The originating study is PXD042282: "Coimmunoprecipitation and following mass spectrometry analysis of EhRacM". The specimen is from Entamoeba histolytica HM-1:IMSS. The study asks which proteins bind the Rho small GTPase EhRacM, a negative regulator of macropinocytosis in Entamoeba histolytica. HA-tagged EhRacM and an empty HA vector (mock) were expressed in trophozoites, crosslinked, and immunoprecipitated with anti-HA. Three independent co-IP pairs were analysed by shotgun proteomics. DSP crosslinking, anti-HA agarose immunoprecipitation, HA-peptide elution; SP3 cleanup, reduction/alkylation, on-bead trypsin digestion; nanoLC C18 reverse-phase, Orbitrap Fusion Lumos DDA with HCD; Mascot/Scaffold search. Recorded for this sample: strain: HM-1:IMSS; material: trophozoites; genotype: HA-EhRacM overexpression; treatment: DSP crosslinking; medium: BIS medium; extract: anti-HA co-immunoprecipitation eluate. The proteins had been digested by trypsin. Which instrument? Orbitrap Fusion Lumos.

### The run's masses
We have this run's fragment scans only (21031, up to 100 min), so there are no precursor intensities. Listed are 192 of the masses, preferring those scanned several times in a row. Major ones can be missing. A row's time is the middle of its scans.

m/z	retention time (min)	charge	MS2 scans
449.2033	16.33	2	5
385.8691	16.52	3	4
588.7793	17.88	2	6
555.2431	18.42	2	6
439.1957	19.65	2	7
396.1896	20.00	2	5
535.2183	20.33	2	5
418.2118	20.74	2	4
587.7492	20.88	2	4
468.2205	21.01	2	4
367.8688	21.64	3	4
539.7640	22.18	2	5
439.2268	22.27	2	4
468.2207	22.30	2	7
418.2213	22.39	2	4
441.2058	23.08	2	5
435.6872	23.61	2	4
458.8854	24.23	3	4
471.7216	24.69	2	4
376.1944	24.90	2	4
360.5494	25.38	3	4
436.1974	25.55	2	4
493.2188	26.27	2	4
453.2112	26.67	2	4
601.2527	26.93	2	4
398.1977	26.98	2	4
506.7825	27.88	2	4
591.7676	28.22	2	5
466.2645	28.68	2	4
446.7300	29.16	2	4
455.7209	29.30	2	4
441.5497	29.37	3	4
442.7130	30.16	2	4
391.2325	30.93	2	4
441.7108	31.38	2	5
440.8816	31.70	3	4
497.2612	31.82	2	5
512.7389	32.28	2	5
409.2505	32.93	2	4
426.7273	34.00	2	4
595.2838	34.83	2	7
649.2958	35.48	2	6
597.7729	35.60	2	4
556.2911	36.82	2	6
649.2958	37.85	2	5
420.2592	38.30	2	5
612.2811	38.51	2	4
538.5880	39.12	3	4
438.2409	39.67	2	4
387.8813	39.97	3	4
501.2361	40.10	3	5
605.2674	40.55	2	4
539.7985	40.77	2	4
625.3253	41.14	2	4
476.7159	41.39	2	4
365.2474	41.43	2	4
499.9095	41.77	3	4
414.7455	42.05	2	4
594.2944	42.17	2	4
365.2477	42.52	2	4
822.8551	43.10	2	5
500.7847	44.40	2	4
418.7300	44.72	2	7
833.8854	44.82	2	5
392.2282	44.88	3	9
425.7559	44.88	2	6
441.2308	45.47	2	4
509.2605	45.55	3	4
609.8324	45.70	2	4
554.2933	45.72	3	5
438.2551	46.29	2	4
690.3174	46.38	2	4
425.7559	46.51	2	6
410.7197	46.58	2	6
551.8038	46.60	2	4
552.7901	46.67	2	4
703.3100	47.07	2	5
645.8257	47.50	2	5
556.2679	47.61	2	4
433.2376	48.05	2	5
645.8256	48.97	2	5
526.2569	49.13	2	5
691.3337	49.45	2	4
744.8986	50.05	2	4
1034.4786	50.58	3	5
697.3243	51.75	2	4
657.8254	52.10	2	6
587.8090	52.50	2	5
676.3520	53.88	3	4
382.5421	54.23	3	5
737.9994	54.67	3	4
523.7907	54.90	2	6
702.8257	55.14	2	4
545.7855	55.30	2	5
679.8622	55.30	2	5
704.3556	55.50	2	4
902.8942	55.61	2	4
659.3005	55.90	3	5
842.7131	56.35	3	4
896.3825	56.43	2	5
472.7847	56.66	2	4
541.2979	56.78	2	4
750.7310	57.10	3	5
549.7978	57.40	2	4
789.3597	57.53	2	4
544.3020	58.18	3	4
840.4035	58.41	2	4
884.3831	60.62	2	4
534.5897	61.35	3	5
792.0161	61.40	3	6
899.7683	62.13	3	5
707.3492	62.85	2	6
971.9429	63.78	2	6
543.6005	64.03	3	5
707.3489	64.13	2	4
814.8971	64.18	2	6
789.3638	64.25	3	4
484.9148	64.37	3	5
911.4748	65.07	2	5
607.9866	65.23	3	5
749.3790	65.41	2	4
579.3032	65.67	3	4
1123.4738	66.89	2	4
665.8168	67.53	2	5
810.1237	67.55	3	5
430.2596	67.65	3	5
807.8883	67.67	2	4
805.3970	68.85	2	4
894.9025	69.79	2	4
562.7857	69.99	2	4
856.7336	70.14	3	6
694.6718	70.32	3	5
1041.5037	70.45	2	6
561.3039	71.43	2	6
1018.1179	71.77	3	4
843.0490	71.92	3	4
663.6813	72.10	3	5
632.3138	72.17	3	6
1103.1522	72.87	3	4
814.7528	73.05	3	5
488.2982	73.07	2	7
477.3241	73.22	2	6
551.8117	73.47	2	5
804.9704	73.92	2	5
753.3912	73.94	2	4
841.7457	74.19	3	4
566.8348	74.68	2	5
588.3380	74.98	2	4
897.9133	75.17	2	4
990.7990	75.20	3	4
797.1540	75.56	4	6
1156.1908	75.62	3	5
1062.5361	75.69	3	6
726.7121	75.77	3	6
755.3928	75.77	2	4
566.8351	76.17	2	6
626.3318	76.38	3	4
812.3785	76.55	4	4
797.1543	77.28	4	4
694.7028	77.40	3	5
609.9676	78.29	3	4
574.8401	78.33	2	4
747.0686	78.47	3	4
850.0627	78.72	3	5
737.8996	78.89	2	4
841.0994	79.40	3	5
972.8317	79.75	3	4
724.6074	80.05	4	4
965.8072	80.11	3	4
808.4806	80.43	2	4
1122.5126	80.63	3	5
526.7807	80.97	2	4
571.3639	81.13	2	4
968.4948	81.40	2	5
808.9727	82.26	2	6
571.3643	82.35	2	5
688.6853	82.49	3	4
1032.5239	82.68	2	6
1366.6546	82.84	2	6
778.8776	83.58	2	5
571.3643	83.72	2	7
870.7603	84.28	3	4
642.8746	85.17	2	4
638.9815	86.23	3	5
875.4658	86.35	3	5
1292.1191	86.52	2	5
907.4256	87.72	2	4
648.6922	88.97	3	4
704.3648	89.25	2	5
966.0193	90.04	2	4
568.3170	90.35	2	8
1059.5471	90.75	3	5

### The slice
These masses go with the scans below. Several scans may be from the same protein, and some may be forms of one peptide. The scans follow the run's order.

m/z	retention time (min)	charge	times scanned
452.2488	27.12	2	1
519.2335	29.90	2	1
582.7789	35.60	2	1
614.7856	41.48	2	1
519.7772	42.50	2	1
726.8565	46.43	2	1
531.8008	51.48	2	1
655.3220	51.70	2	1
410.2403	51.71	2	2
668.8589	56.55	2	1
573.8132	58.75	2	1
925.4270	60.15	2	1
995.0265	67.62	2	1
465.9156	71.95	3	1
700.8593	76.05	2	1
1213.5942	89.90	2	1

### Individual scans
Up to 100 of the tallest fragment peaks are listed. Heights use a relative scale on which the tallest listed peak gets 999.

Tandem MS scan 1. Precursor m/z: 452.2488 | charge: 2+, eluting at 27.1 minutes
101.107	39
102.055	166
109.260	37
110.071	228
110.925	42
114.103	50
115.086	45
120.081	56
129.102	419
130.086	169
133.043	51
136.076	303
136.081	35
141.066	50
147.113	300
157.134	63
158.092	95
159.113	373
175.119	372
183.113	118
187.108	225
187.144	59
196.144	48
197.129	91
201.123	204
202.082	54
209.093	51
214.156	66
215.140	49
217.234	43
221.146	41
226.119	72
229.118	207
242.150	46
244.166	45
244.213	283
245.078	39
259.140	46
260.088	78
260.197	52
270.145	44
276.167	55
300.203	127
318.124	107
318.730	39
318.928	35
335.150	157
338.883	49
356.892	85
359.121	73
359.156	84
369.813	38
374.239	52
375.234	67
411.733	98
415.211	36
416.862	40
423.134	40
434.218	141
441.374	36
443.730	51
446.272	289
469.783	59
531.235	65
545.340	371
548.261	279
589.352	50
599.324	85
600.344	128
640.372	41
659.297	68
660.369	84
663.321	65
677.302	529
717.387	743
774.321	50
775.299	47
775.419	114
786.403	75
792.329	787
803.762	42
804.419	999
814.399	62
Peak identities:
* 175.12 = y1+
* 276.17 = y2+
* 375.23 = y3+
* 446.27 = y4+
* 545.34 = y5+
* 660.37 = y6+
* 717.39 = y7+
* 804.42 = y8+
* 187.11 = b2+
* 359.16 = b4+
* 158.09 = y1-NH3+
* 259.14 = y2-NH3+
* 786.40 = y8-H2O+
* 226.12 = b3-H2O+
* 159.11 = a2+
* 443.73 = p-NH3++
* 260.09 = internal SGD
Rank 1: VSGDVAVTR, 99%
From: Protein phosphatase, putative (EHI_092510, C4LV13)

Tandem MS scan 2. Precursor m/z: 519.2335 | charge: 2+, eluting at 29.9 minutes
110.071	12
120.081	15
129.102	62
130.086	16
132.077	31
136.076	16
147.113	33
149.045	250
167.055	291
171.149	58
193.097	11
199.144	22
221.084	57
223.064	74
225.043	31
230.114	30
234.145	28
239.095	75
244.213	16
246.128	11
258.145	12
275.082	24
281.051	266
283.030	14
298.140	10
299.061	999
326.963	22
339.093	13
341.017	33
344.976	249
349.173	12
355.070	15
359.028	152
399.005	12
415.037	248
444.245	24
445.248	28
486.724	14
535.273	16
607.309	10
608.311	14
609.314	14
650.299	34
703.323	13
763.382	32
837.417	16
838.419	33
Peak identities:
* 147.11 = y1+
* 234.15 = y2+
* 349.17 = y3+
* 535.27 = y5+
* 650.30 = y6+
* 763.38 = y7+
* 275.08 = b2+
* 129.10 = y1-H2O+
* 130.09 = y1-NH3+
Rank 1: NC[+57.0215]LDSVDSK, 90%
From: Protein tyrosine kinase domain-containing protein (EHI_101280, C4M8B8)

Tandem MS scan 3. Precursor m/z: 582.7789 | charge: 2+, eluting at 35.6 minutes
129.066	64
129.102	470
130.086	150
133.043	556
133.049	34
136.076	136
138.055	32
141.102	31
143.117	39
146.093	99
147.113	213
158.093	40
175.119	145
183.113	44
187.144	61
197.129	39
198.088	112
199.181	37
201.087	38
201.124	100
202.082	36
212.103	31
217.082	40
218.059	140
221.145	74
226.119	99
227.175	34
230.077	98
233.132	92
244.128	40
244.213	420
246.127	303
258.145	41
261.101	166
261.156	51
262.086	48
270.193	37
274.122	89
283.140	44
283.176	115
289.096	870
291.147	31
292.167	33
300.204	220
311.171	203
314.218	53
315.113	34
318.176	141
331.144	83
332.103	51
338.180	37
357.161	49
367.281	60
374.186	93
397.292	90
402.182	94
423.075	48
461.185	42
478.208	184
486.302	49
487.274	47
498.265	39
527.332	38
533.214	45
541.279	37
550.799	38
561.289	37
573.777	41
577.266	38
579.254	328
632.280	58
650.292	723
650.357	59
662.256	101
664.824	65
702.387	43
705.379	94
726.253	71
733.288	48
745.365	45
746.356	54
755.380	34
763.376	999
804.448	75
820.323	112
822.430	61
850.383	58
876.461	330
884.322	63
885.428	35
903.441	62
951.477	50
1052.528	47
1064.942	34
Peak identities:
* 147.11 = y1+
* 261.16 = y2+
* 318.18 = y3+
* 478.21 = y4+
* 579.25 = y5+
* 650.29 = y6+
* 763.38 = y7+
* 876.46 = y8+
* 129.07 = b2+
* 289.10 = b3+
* 402.18 = b4+
* 129.10 = y1-H2O+
* 130.09 = y1-NH3+
* 244.13 = y2-NH3+
* 461.19 = y4-NH3+
* 632.28 = y6-H2O+
* 745.37 = y7-H2O+
* 746.36 = y7-NH3+
* 261.10 = a3+
* 374.19 = a4+
* 573.78 = p-H2O++
* 199.18 = internal IL-CO
* 218.06 = internal GC[+57.0215]
* 227.18 = internal IL
* 246.13 = internal C[+57.0215]I-CO
* 262.09 = internal TC[+57.0215]
* 274.12 = internal C[+57.0215]I
* 331.14 = internal GC[+57.0215]I
* 332.10 = internal C[+57.0215]GN
* 133.04 = imm(C(cam))
Rank 1: AGC[+57.0215]ILATC[+57.0215]GNK, 99%
From: Protein tyrosine kinase domain-containing protein (EHI_101280, C4M8B8)

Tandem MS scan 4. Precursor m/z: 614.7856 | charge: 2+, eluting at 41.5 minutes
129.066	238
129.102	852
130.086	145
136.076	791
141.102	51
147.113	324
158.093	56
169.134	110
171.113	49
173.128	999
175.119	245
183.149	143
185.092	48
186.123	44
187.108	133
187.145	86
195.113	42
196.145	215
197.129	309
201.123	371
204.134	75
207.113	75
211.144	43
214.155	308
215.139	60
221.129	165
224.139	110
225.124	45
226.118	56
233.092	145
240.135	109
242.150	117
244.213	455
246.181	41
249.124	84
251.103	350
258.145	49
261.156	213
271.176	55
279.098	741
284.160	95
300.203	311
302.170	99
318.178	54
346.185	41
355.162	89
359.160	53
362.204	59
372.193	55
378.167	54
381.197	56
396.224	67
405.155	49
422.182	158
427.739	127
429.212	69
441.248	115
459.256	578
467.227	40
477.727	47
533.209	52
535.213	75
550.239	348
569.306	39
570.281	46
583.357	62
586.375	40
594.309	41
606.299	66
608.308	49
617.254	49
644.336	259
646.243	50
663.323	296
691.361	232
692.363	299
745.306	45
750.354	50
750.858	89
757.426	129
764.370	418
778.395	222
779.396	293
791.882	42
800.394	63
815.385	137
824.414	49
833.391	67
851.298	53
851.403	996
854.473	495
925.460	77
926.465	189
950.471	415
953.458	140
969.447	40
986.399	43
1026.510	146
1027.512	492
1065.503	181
Peak identities:
* 175.12 = y1+
* 422.18 = y3+
* 550.24 = y4+
* 663.32 = y5+
* 764.37 = y6+
* 851.40 = y7+
* 950.47 = y8+
* 1065.50 = y9+
* 279.10 = b2+
* 378.17 = b3+
* 158.09 = y1-NH3+
* 405.16 = y3-NH3+
* 533.21 = y4-NH3+
* 833.39 = y7-H2O+
* 467.23 = y8-NH3++
* 251.10 = a2+
* 136.08 = imm(Y)
Rank 1: YDVSTIQSC[+57.0215]R, 99%
From: Protein tyrosine kinase domain-containing protein (EHI_101280, C4M8B8)
Likely co-fragmented peptide: TVTFSPSSSSVK [z=2] - y1+ 147.11, b2+ 201.12, y2+ 246.18, b3+ 302.17, y6+ 594.31, y7+ 691.36, y8+ 778.40, y9+ 925.46, y10+ 1026.51

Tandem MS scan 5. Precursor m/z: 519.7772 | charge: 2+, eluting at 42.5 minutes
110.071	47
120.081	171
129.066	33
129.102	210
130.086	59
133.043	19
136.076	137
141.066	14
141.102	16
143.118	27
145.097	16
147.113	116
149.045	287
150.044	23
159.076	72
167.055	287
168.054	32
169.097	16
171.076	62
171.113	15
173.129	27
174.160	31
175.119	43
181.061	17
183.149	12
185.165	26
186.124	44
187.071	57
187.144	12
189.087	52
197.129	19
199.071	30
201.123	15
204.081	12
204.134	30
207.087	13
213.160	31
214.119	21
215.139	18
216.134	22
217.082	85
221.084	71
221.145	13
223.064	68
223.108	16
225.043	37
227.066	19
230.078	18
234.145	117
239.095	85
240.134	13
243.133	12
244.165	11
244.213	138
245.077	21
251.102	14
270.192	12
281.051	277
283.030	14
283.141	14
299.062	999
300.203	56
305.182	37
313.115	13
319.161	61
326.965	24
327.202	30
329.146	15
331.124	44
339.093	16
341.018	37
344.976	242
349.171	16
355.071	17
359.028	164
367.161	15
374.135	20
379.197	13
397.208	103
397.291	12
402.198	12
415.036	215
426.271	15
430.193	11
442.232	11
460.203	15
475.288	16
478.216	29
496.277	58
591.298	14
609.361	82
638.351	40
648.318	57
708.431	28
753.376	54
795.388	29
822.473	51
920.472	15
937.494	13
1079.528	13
Peak identities:
* 147.11 = y1+
* 234.15 = y2+
* 397.21 = y3+
* 496.28 = y4+
* 609.36 = y5+
* 305.18 = y5++
* 708.43 = y6+
* 822.47 = y7+
* 937.49 = y8+
* 217.08 = b2+
* 331.12 = b3+
* 430.19 = b4+
* 129.10 = y1-H2O+
* 130.09 = y1-NH3+
* 216.13 = y2-H2O+
* 379.20 = y3-H2O+
* 920.47 = y8-NH3+
* 199.07 = b2-H2O+
* 313.12 = b3-H2O+
* 189.09 = a2+
* 402.20 = a4+
* 136.08 = imm(Y)
Rank 1: TDNVLVYSK, 99%
From: Protein tyrosine kinase domain-containing protein (EHI_101280, C4M8B8)

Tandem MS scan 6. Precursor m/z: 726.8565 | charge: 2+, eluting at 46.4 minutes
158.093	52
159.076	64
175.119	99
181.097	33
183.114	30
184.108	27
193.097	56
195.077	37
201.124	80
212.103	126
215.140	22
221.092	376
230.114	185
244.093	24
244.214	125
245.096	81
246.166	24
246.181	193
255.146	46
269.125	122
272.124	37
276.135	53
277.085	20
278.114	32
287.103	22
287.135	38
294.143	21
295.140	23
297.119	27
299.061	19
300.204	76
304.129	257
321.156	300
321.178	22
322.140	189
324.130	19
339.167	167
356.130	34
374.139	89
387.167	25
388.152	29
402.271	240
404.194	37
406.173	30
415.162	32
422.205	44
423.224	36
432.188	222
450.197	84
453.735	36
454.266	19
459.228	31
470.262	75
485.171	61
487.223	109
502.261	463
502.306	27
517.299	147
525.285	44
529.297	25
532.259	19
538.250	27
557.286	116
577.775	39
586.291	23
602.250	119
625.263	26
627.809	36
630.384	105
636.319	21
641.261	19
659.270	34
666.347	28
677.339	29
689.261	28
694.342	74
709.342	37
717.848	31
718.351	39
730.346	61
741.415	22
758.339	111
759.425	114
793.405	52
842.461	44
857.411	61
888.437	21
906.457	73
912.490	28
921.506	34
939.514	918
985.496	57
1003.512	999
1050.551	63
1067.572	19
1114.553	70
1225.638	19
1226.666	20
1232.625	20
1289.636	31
Peak identities:
* 246.18 = y2+
* 402.27 = y4+
* 517.30 = y5+
* 630.38 = y6+
* 759.43 = y7+
* 906.46 = y8+
* 453.74 = y8++
* 1003.51 = y9+
* 502.26 = y9++
* 1232.63 = y11+
* 1289.64 = y12+
* 221.09 = b2+
* 322.14 = b3+
* 450.20 = b4+
* 741.42 = y7-H2O+
* 842.46 = y8-CH4SO+
* 939.51 = y9-CH4SO+
* 985.50 = y9-H2O+
* 470.26 = y9-CH4SO++
* 1067.57 = y10-CH4SO+
* 1114.55 = y10-NH3+
* 557.29 = y10-H2O++
* 1225.64 = y12-CH4SO+
* 636.32 = y12-H2O++
* 304.13 = b3-H2O+
* 432.19 = b4-H2O+
* 193.10 = a2+
* 294.14 = a3+
* 422.21 = a4+
* 717.85 = p-H2O++
* 159.08 = internal GT
* 212.10 = internal TQ-H2O
* 230.11 = internal TQ
* 245.10 = internal PM[+15.9949]
* 269.13 = internal GTQ-H2O
* 272.12 = internal DGV
* 277.09 = internal M[+15.9949]E
* 287.14 = internal GTQ
* 356.13 = internal PM[+15.9949]E-H2O
* 374.14 = internal PM[+15.9949]E
* 487.22 = internal PM[+15.9949]EI
* 602.25 = internal PM[+15.9949]EID
* 659.27 = internal PM[+15.9949]EIDG
* 718.35 = p-H2O++ isotope
Rank 1: YGTQPM[+15.9949]EIDGVVK, 99%
From: Protein tyrosine kinase domain-containing protein (EHI_101280, C4M8B8)

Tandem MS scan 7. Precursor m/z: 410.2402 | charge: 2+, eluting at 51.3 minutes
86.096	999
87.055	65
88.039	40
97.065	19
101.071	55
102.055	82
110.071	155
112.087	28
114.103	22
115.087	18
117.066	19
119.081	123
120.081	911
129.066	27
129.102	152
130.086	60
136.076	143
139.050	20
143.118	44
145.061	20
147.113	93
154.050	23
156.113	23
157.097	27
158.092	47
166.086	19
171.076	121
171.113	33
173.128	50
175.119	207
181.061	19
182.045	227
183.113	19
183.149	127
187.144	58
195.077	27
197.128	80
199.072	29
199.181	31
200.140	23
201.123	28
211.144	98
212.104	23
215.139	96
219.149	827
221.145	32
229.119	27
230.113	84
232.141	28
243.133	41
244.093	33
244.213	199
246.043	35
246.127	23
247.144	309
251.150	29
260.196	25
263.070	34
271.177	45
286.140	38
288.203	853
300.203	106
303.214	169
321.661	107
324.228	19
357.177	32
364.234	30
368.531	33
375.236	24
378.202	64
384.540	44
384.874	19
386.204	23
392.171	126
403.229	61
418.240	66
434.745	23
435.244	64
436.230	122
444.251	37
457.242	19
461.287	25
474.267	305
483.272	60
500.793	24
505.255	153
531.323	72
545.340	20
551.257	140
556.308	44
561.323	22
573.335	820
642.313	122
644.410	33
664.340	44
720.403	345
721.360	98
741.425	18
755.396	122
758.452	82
Peak identities:
* 175.12 = y1+
* 288.20 = y2+
* 403.23 = y3+
* 474.27 = y4+
* 573.34 = y5+
* 720.40 = y6+
* 247.14 = b2+
* 158.09 = y1-NH3+
* 271.18 = y2-NH3+
* 386.20 = y3-NH3+
* 457.24 = y4-NH3+
* 556.31 = y5-NH3+
* 219.15 = a2+
* 143.12 = internal VA-CO
* 171.11 = internal VA
* 201.12 = internal DL-CO
* 229.12 = internal DL
* 286.14 = internal VAD
* 86.10 = imm(L/I)
* 88.04 = imm(D)
* 112.09 = imm(R-NH3)
* 120.08 = imm(F)
Rank 1: VFVADLR, 99%
From: Uncharacterized protein (EHI_166360, C4M7E3)
Likely co-fragmented peptide: DM[+15.9949]PLLHIC[+57.0215]GR [z=3] - y2+ 232.14, b2+ 263.07, y3+ 392.17, y4+ 505.26, y5+ 642.31, y6+ 755.40

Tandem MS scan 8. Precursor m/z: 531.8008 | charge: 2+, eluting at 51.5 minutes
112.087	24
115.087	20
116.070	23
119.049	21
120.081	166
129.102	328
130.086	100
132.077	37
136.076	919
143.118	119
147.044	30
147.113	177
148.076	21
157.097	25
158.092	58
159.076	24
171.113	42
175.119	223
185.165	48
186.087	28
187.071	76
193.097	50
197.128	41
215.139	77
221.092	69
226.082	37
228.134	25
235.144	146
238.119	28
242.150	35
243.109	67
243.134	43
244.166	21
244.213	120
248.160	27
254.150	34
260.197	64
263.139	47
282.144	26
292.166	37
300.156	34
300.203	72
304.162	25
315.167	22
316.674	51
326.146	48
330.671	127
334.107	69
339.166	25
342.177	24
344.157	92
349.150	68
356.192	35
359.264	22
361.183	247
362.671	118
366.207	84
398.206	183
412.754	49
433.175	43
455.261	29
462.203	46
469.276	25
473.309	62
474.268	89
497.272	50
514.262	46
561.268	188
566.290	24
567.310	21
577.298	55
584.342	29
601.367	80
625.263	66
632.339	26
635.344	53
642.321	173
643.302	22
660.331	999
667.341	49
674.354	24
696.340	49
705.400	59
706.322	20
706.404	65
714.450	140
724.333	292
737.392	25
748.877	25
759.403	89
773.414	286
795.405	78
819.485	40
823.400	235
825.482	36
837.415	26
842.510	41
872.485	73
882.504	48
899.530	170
Peak identities:
* 147.11 = y1+
* 260.20 = y2+
* 359.26 = y3+
* 473.31 = y4+
* 601.37 = y5+
* 714.45 = y6+
* 842.51 = y7+
* 899.53 = y8+
* 221.09 = b2+
* 349.15 = b3+
* 129.10 = y1-H2O+
* 130.09 = y1-NH3+
* 584.34 = y5-NH3+
* 825.48 = y7-NH3+
* 882.50 = y8-NH3+
* 193.10 = a2+
* 342.18 = internal QNV
* 356.19 = internal LQN
* 455.26 = internal LQNV
* 136.08 = imm(Y)
Rank 1: YGQLQNVLK, 99%
From: Protein tyrosine kinase domain-containing protein (EHI_101280, C4M8B8)
Likely co-fragmented peptide: VYKGEM[+15.9949]VLEGIGER [z=3] - y1+ 175.12, b2+ 263.14, y2+ 304.16, y3+ 361.18, y4+ 474.27, b5+ 577.30, y6+ 660.33, b6+ 724.33, y7+ 773.41, b7+ 823.40, y8+ 872.49

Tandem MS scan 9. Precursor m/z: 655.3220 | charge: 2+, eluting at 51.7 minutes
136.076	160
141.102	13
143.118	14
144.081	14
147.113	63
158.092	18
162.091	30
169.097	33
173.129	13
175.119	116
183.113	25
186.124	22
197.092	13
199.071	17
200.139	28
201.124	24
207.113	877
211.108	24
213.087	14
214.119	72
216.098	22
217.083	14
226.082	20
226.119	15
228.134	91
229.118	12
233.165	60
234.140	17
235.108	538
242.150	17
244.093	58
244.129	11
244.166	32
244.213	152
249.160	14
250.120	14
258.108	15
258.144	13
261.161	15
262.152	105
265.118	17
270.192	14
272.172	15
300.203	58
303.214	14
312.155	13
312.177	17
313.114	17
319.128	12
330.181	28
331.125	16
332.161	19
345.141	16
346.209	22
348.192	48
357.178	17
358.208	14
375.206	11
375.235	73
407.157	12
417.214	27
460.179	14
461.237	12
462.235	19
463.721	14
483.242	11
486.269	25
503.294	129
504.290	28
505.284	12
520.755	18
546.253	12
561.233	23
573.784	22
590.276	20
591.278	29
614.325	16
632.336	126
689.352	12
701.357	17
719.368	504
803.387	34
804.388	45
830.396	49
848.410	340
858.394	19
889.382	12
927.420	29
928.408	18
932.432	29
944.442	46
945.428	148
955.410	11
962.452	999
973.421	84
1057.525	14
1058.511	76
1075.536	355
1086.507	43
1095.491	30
Peak identities:
* 175.12 = y1+
* 262.15 = y2+
* 375.24 = y3+
* 503.29 = y4+
* 632.34 = y5+
* 719.37 = y6+
* 848.41 = y7+
* 962.45 = y8+
* 1075.54 = y9+
* 235.11 = b2+
* 348.19 = b3+
* 462.24 = b4+
* 591.28 = b5+
* 158.09 = y1-NH3+
* 358.21 = y3-NH3+
* 486.27 = y4-NH3+
* 614.33 = y5-H2O+
* 701.36 = y6-H2O+
* 830.40 = y7-H2O+
* 944.44 = y8-H2O+
* 945.43 = y8-NH3+
* 1057.53 = y9-H2O+
* 1058.51 = y9-NH3+
* 330.18 = b3-H2O+
* 207.11 = a2+
* 173.13 = internal LS-CO
* 183.11 = internal LS-H2O
* 199.07 = internal ES-H2O
* 200.14 = internal IN-CO
* 201.12 = internal LS
* 216.10 = internal NE-CO
* 217.08 = internal ES
* 226.08 = internal NE-H2O
* 228.13 = internal IN
* 233.17 = internal FI-CO
* 242.15 = internal QL
* 244.09 = internal NE
* 258.11 = internal EQ
* 261.16 = internal FI
* 313.11 = internal NES-H2O
* 331.13 = internal NES
* 345.14 = internal SEQ
* 357.18 = internal INE
Rank 1: SFINESEQLSR, 99%
From: Protein tyrosine kinase domain-containing protein (EHI_101280, C4M8B8)

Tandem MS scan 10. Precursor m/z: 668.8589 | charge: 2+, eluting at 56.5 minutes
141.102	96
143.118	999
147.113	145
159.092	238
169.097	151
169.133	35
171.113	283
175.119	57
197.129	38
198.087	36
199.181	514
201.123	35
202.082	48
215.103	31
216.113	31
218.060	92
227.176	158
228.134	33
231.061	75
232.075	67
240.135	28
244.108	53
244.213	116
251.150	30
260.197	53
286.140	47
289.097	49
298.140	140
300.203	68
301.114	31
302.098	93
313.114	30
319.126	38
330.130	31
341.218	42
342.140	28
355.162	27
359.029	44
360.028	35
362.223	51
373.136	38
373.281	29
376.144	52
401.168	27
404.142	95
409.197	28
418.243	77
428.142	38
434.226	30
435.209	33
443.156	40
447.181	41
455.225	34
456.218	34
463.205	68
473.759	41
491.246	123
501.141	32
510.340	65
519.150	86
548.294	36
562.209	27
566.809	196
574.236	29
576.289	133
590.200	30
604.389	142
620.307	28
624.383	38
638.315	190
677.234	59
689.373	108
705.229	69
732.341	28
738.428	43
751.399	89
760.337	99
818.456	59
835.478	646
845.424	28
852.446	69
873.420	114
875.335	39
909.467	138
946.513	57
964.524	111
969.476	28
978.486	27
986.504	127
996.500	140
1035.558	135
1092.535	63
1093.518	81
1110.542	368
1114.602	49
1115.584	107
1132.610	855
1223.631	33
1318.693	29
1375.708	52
Peak identities:
* 147.11 = y1+
* 434.23 = y4+
* 491.25 = y5+
* 638.32 = y6+
* 751.40 = y7+
* 852.45 = y8+
* 909.47 = y9+
* 996.50 = y10+
* 1110.54 = y11+
* 1223.63 = y12+
* 227.18 = b2+
* 341.22 = b3+
* 620.31 = y6-H2O+
* 978.49 = y10-H2O+
* 1092.54 = y11-H2O+
* 1093.52 = y11-NH3+
* 199.18 = a2+
Rank 1: IINSGTIFGGTEK, 99%
From: Uncharacterized protein (EHI_166360, C4M7E3)

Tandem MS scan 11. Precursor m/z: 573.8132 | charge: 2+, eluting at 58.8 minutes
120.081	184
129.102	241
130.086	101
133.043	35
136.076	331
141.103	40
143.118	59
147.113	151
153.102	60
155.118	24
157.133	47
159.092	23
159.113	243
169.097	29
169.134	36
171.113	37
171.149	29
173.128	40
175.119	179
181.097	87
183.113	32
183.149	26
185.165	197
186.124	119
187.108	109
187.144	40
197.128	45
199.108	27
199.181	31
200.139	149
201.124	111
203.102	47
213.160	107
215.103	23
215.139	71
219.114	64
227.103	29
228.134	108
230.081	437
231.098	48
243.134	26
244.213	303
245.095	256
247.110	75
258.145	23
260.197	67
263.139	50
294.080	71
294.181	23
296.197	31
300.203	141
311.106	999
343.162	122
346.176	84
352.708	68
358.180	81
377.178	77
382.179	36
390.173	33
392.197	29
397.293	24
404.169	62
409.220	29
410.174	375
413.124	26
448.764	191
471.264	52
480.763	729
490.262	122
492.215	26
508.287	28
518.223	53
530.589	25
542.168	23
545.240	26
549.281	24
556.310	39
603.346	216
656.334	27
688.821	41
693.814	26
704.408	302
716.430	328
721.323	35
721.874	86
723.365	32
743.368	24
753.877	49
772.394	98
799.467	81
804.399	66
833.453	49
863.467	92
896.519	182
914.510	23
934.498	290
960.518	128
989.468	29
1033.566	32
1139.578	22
Peak identities:
* 175.12 = y1+
* 377.18 = y3+
* 490.26 = y4+
* 603.35 = y5+
* 716.43 = y6+
* 863.47 = y7+
* 960.52 = y8+
* 480.76 = y8++
* 187.11 = b2+
* 799.47 = y7-CH4SO+
* 896.52 = y8-CH4SO+
* 448.76 = y8-CH4SO++
* 169.10 = b2-H2O+
* 159.11 = a2+
* 358.18 = internal PM[+15.9949]I
* 471.26 = internal PM[+15.9949]IL
Rank 1: SVPM[+15.9949]ILISDR, 99%
From: Protein tyrosine kinase domain-containing protein (EHI_101280, C4M8B8)

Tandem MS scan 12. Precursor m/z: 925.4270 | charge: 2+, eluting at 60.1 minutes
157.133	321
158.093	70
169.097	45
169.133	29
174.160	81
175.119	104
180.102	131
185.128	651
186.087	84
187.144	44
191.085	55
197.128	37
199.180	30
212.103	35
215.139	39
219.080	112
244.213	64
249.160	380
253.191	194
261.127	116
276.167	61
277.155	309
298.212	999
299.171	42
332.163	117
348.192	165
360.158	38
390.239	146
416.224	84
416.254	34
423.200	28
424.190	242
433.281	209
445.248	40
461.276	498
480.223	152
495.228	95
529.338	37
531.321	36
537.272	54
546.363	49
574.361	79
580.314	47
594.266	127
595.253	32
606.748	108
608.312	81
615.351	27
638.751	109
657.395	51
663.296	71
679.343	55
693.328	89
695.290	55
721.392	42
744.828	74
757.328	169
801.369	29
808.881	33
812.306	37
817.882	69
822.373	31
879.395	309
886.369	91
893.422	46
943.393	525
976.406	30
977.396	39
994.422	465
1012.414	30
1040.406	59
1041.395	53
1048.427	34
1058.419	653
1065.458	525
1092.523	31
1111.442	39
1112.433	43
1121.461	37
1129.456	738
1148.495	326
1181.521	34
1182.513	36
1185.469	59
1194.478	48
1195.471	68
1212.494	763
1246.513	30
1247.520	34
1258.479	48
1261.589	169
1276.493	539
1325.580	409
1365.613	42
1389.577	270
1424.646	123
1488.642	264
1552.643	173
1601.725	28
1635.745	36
Peak identities: none
Rank 1: no reliable match

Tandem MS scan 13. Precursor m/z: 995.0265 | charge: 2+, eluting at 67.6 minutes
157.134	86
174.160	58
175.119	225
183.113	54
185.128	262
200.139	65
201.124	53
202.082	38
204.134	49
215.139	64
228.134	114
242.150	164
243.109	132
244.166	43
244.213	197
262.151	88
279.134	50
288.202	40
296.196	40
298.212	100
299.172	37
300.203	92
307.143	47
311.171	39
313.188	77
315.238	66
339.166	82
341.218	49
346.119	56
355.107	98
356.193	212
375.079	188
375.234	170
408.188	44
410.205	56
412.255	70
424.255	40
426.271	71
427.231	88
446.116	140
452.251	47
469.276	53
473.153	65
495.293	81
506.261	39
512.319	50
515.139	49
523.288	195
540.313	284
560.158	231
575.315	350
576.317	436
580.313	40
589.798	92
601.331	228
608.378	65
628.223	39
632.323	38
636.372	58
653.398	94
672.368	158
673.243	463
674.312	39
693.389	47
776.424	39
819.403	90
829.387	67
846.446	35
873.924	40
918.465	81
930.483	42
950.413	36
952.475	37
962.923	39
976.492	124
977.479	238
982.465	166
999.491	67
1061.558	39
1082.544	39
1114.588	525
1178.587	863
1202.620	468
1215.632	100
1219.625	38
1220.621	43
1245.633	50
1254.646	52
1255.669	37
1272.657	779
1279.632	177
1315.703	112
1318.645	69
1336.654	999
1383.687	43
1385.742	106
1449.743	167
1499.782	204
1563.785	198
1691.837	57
Peak identities:
* 175.12 = y1+
* 262.15 = y2+
* 375.23 = y3+
* 601.33 = y5+
* 672.37 = y6+
* 819.40 = y7+
* 982.47 = y8+
* 1178.59 = y10+
* 589.80 = y10++
* 1279.63 = y11+
* 1336.65 = y12+
* 1449.74 = y13+
* 1563.79 = y14+
* 1691.84 = y15+
* 185.13 = b2+
* 298.21 = b3+
* 426.27 = b4+
* 540.31 = b5+
* 653.40 = b6+
* 918.47 = y8-CH4SO+
* 1114.59 = y10-CH4SO+
* 1215.63 = y11-CH4SO+
* 1272.66 = y12-CH4SO+
* 1318.65 = y12-H2O+
* 1385.74 = y13-CH4SO+
* 1499.78 = y14-CH4SO+
* 523.29 = b5-NH3+
* 636.37 = b6-NH3+
* 693.39 = b7-NH3+
* 157.13 = a2+
* 512.32 = a5+
* 313.19 = internal ALQ
* 356.19 = internal LQN
* 427.23 = internal ALQN
* 469.28 = internal LQNI
Rank 1: IALQNIGTPVYM[+15.9949]APEISR, 99%
From: a variant or close relative of Protein tyrosine kinase domain-containing protein (EHI_101280, C4M8B8)

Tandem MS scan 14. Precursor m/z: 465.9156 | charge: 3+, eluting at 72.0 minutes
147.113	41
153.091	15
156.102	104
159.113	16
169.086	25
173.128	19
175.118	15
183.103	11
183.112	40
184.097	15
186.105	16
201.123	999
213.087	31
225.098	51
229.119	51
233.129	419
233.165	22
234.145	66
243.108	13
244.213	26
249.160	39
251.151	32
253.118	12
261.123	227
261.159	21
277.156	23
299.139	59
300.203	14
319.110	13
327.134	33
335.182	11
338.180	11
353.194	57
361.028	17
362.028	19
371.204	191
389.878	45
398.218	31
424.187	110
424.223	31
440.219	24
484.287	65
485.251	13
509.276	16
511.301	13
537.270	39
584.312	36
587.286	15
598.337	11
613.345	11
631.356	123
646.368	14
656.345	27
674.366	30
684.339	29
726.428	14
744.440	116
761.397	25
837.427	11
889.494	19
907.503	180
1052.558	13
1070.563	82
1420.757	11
Peak identities:
* 147.11 = y1+
* 234.15 = y2+
* 371.20 = y3+
* 186.11 = y3++
* 484.29 = y4+
* 631.36 = y5+
* 744.44 = y6+
* 907.50 = y7+
* 1070.56 = y8+
* 584.31 = y9++
* 389.88 = y9+++
* 229.12 = b2+
* 353.19 = y3-H2O+
* 613.35 = y5-H2O+
* 726.43 = y6-H2O+
* 889.49 = y7-H2O+
* 1052.56 = y8-H2O+
* 201.12 = a2+
* 225.10 = internal HS
* 233.13 = internal PY-CO
* 233.17 = internal LF-CO
* 249.16 = internal YL-CO
* 251.15 = internal IH
* 261.12 = internal PY
* 261.16 = internal LF
* 277.16 = internal YL
* 299.14 = internal YY-CO
* 327.13 = internal YY
* 338.18 = internal IHS
* 398.22 = internal FIH
* 424.19 = internal PYY
* 424.22 = internal YLF
* 440.22 = internal YYL
* 485.25 = internal FIHS
* 511.30 = internal LFIH
* 537.27 = internal IPYY
* 587.29 = internal YYLF
* 684.34 = internal PYYLF
Rank 1: DIPYYLFIHSK, 99%
From: Protein tyrosine kinase domain-containing protein (EHI_101280, C4M8B8)

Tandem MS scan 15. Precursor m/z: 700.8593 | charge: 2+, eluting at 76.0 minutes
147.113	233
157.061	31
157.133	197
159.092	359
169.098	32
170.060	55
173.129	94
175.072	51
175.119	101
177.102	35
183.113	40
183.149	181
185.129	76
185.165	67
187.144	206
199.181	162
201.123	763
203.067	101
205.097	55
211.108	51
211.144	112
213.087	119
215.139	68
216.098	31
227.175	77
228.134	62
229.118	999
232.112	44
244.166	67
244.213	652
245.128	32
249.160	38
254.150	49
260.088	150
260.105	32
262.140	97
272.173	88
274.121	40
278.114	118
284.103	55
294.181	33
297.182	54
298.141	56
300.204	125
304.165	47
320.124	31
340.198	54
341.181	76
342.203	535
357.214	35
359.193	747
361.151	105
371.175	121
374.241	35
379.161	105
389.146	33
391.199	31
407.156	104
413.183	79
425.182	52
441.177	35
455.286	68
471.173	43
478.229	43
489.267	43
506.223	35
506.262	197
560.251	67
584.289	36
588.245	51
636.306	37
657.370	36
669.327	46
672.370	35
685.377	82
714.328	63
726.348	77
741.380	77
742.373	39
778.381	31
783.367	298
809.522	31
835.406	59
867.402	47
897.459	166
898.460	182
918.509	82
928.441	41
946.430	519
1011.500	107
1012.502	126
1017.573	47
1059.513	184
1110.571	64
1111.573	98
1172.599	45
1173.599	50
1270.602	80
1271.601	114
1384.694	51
Peak identities:
* 147.11 = y1+
* 262.14 = y2+
* 359.19 = y3+
* 506.26 = y4+
* 669.33 = y5+
* 726.35 = y6+
* 783.37 = y7+
* 946.43 = y8+
* 1059.51 = y9+
* 1172.60 = y10+
* 229.12 = b2+
* 342.20 = b3+
* 455.29 = b4+
* 341.18 = y3-H2O+
* 211.11 = b2-H2O+
* 201.12 = a2+
* 199.18 = internal LL-CO
* 213.09 = internal PD
* 227.18 = internal LL
* 245.13 = internal FP
* 278.11 = internal YGG
* 391.20 = internal IYGG
* 425.18 = internal GGYF
* 441.18 = internal YGGY
* 1173.60 = y10+ isotope
Rank 1: DLLIYGGYFPDK, 99%
From: Uncharacterized protein (EHI_166360, C4M7E3)

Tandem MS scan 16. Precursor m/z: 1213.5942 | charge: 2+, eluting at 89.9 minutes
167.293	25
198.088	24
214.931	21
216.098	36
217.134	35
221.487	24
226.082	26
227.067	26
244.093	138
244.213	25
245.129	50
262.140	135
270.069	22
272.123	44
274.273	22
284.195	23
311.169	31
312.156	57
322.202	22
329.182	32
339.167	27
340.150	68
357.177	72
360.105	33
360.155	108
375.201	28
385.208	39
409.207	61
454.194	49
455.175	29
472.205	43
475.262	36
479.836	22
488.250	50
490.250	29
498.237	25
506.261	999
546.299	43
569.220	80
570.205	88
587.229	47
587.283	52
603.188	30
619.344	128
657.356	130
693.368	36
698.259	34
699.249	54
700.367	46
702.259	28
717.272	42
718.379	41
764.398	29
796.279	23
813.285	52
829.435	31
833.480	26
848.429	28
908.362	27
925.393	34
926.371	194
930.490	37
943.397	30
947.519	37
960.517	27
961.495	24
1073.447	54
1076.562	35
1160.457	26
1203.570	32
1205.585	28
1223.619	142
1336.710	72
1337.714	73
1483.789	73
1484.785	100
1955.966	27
Peak identities:
* 262.14 = y2+
* 409.21 = y3+
* 506.26 = y4+
* 619.34 = y5+
* 833.48 = y7+
* 947.52 = y8+
* 1076.56 = y9+
* 1223.62 = y10+
* 1336.71 = y11+
* 1483.79 = y12+
* 244.09 = b2+
* 357.18 = b3+
* 472.21 = b4+
* 587.23 = b5+
* 943.40 = b8+
* 1203.57 = b10+
* 488.25 = y4-H2O+
* 930.49 = y8-NH3+
* 226.08 = b2-H2O+
* 227.07 = b2-NH3+
* 339.17 = b3-H2O+
* 340.15 = b3-NH3+
* 454.19 = b4-H2O+
* 455.18 = b4-NH3+
* 569.22 = b5-H2O+
* 570.21 = b5-NH3+
* 698.26 = b6-H2O+
* 699.25 = b6-NH3+
* 813.29 = b7-NH3+
* 925.39 = b8-H2O+
* 926.37 = b8-NH3+
* 1073.45 = b9-NH3+
* 216.10 = a2+
* 329.18 = a3+
* 217.13 = internal PF-CO
* 245.13 = internal PF
* 360.11 = internal DDE
* 360.16 = internal PFD
* 375.20 = internal NLF
* 1337.71 = y11+ isotope
* 1484.79 = y12+ isotope
Rank 1: QDIDDENLFIFENTIIPFDK, 99%
From: Protein tyrosine kinase domain-containing protein (EHI_101280, C4M8B8)

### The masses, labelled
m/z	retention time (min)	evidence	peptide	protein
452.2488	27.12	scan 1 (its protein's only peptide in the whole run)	VSGDVAVTR	Protein phosphatase, putative (C4LV13) (rests on one peptide)
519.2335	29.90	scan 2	NC[+57.0215]LDSVDSK	Protein tyrosine kinase domain-containing protein (C4M8B8)
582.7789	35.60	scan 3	AGC[+57.0215]ILATC[+57.0215]GNK	Protein tyrosine kinase domain-containing protein (C4M8B8)
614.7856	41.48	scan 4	YDVSTIQSC[+57.0215]R	Protein tyrosine kinase domain-containing protein (C4M8B8)
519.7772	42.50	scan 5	TDNVLVYSK	Protein tyrosine kinase domain-containing protein (C4M8B8)
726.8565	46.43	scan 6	YGTQPM[+15.9949]EIDGVVK	Protein tyrosine kinase domain-containing protein (C4M8B8)
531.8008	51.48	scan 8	YGQLQNVLK	Protein tyrosine kinase domain-containing protein (C4M8B8)
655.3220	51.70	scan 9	SFINESEQLSR	Protein tyrosine kinase domain-containing protein (C4M8B8)
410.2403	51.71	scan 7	VFVADLR	Uncharacterized protein (C4M7E3)
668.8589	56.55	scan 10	IINSGTIFGGTEK	Uncharacterized protein (C4M7E3)
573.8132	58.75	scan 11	SVPM[+15.9949]ILISDR	Protein tyrosine kinase domain-containing protein (C4M8B8)
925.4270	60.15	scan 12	not assigned	-
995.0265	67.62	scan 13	IALQNIGTPVYM[+15.9949]APEISR	a variant or close relative of Protein tyrosine kinase domain-containing protein (C4M8B8)
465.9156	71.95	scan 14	DIPYYLFIHSK	Protein tyrosine kinase domain-containing protein (C4M8B8)
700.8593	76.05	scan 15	DLLIYGGYFPDK	Uncharacterized protein (C4M7E3)
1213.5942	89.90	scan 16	QDIDDENLFIFENTIIPFDK	Protein tyrosine kinase domain-containing protein (C4M8B8)

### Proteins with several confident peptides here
- Scans 2, 3, 4, 5, 6, 8, 9, 11, 13, 14 and 16: 11 peptides of Protein tyrosine kinase domain-containing protein (EHI_101280, C4M8B8) or of its close relatives.
- Scans 7, 10 and 15: 3 peptides of Uncharacterized protein (EHI_166360, C4M7E3). These scans cover residues 81-92, 175-181 and 245-257 of its 349 residues.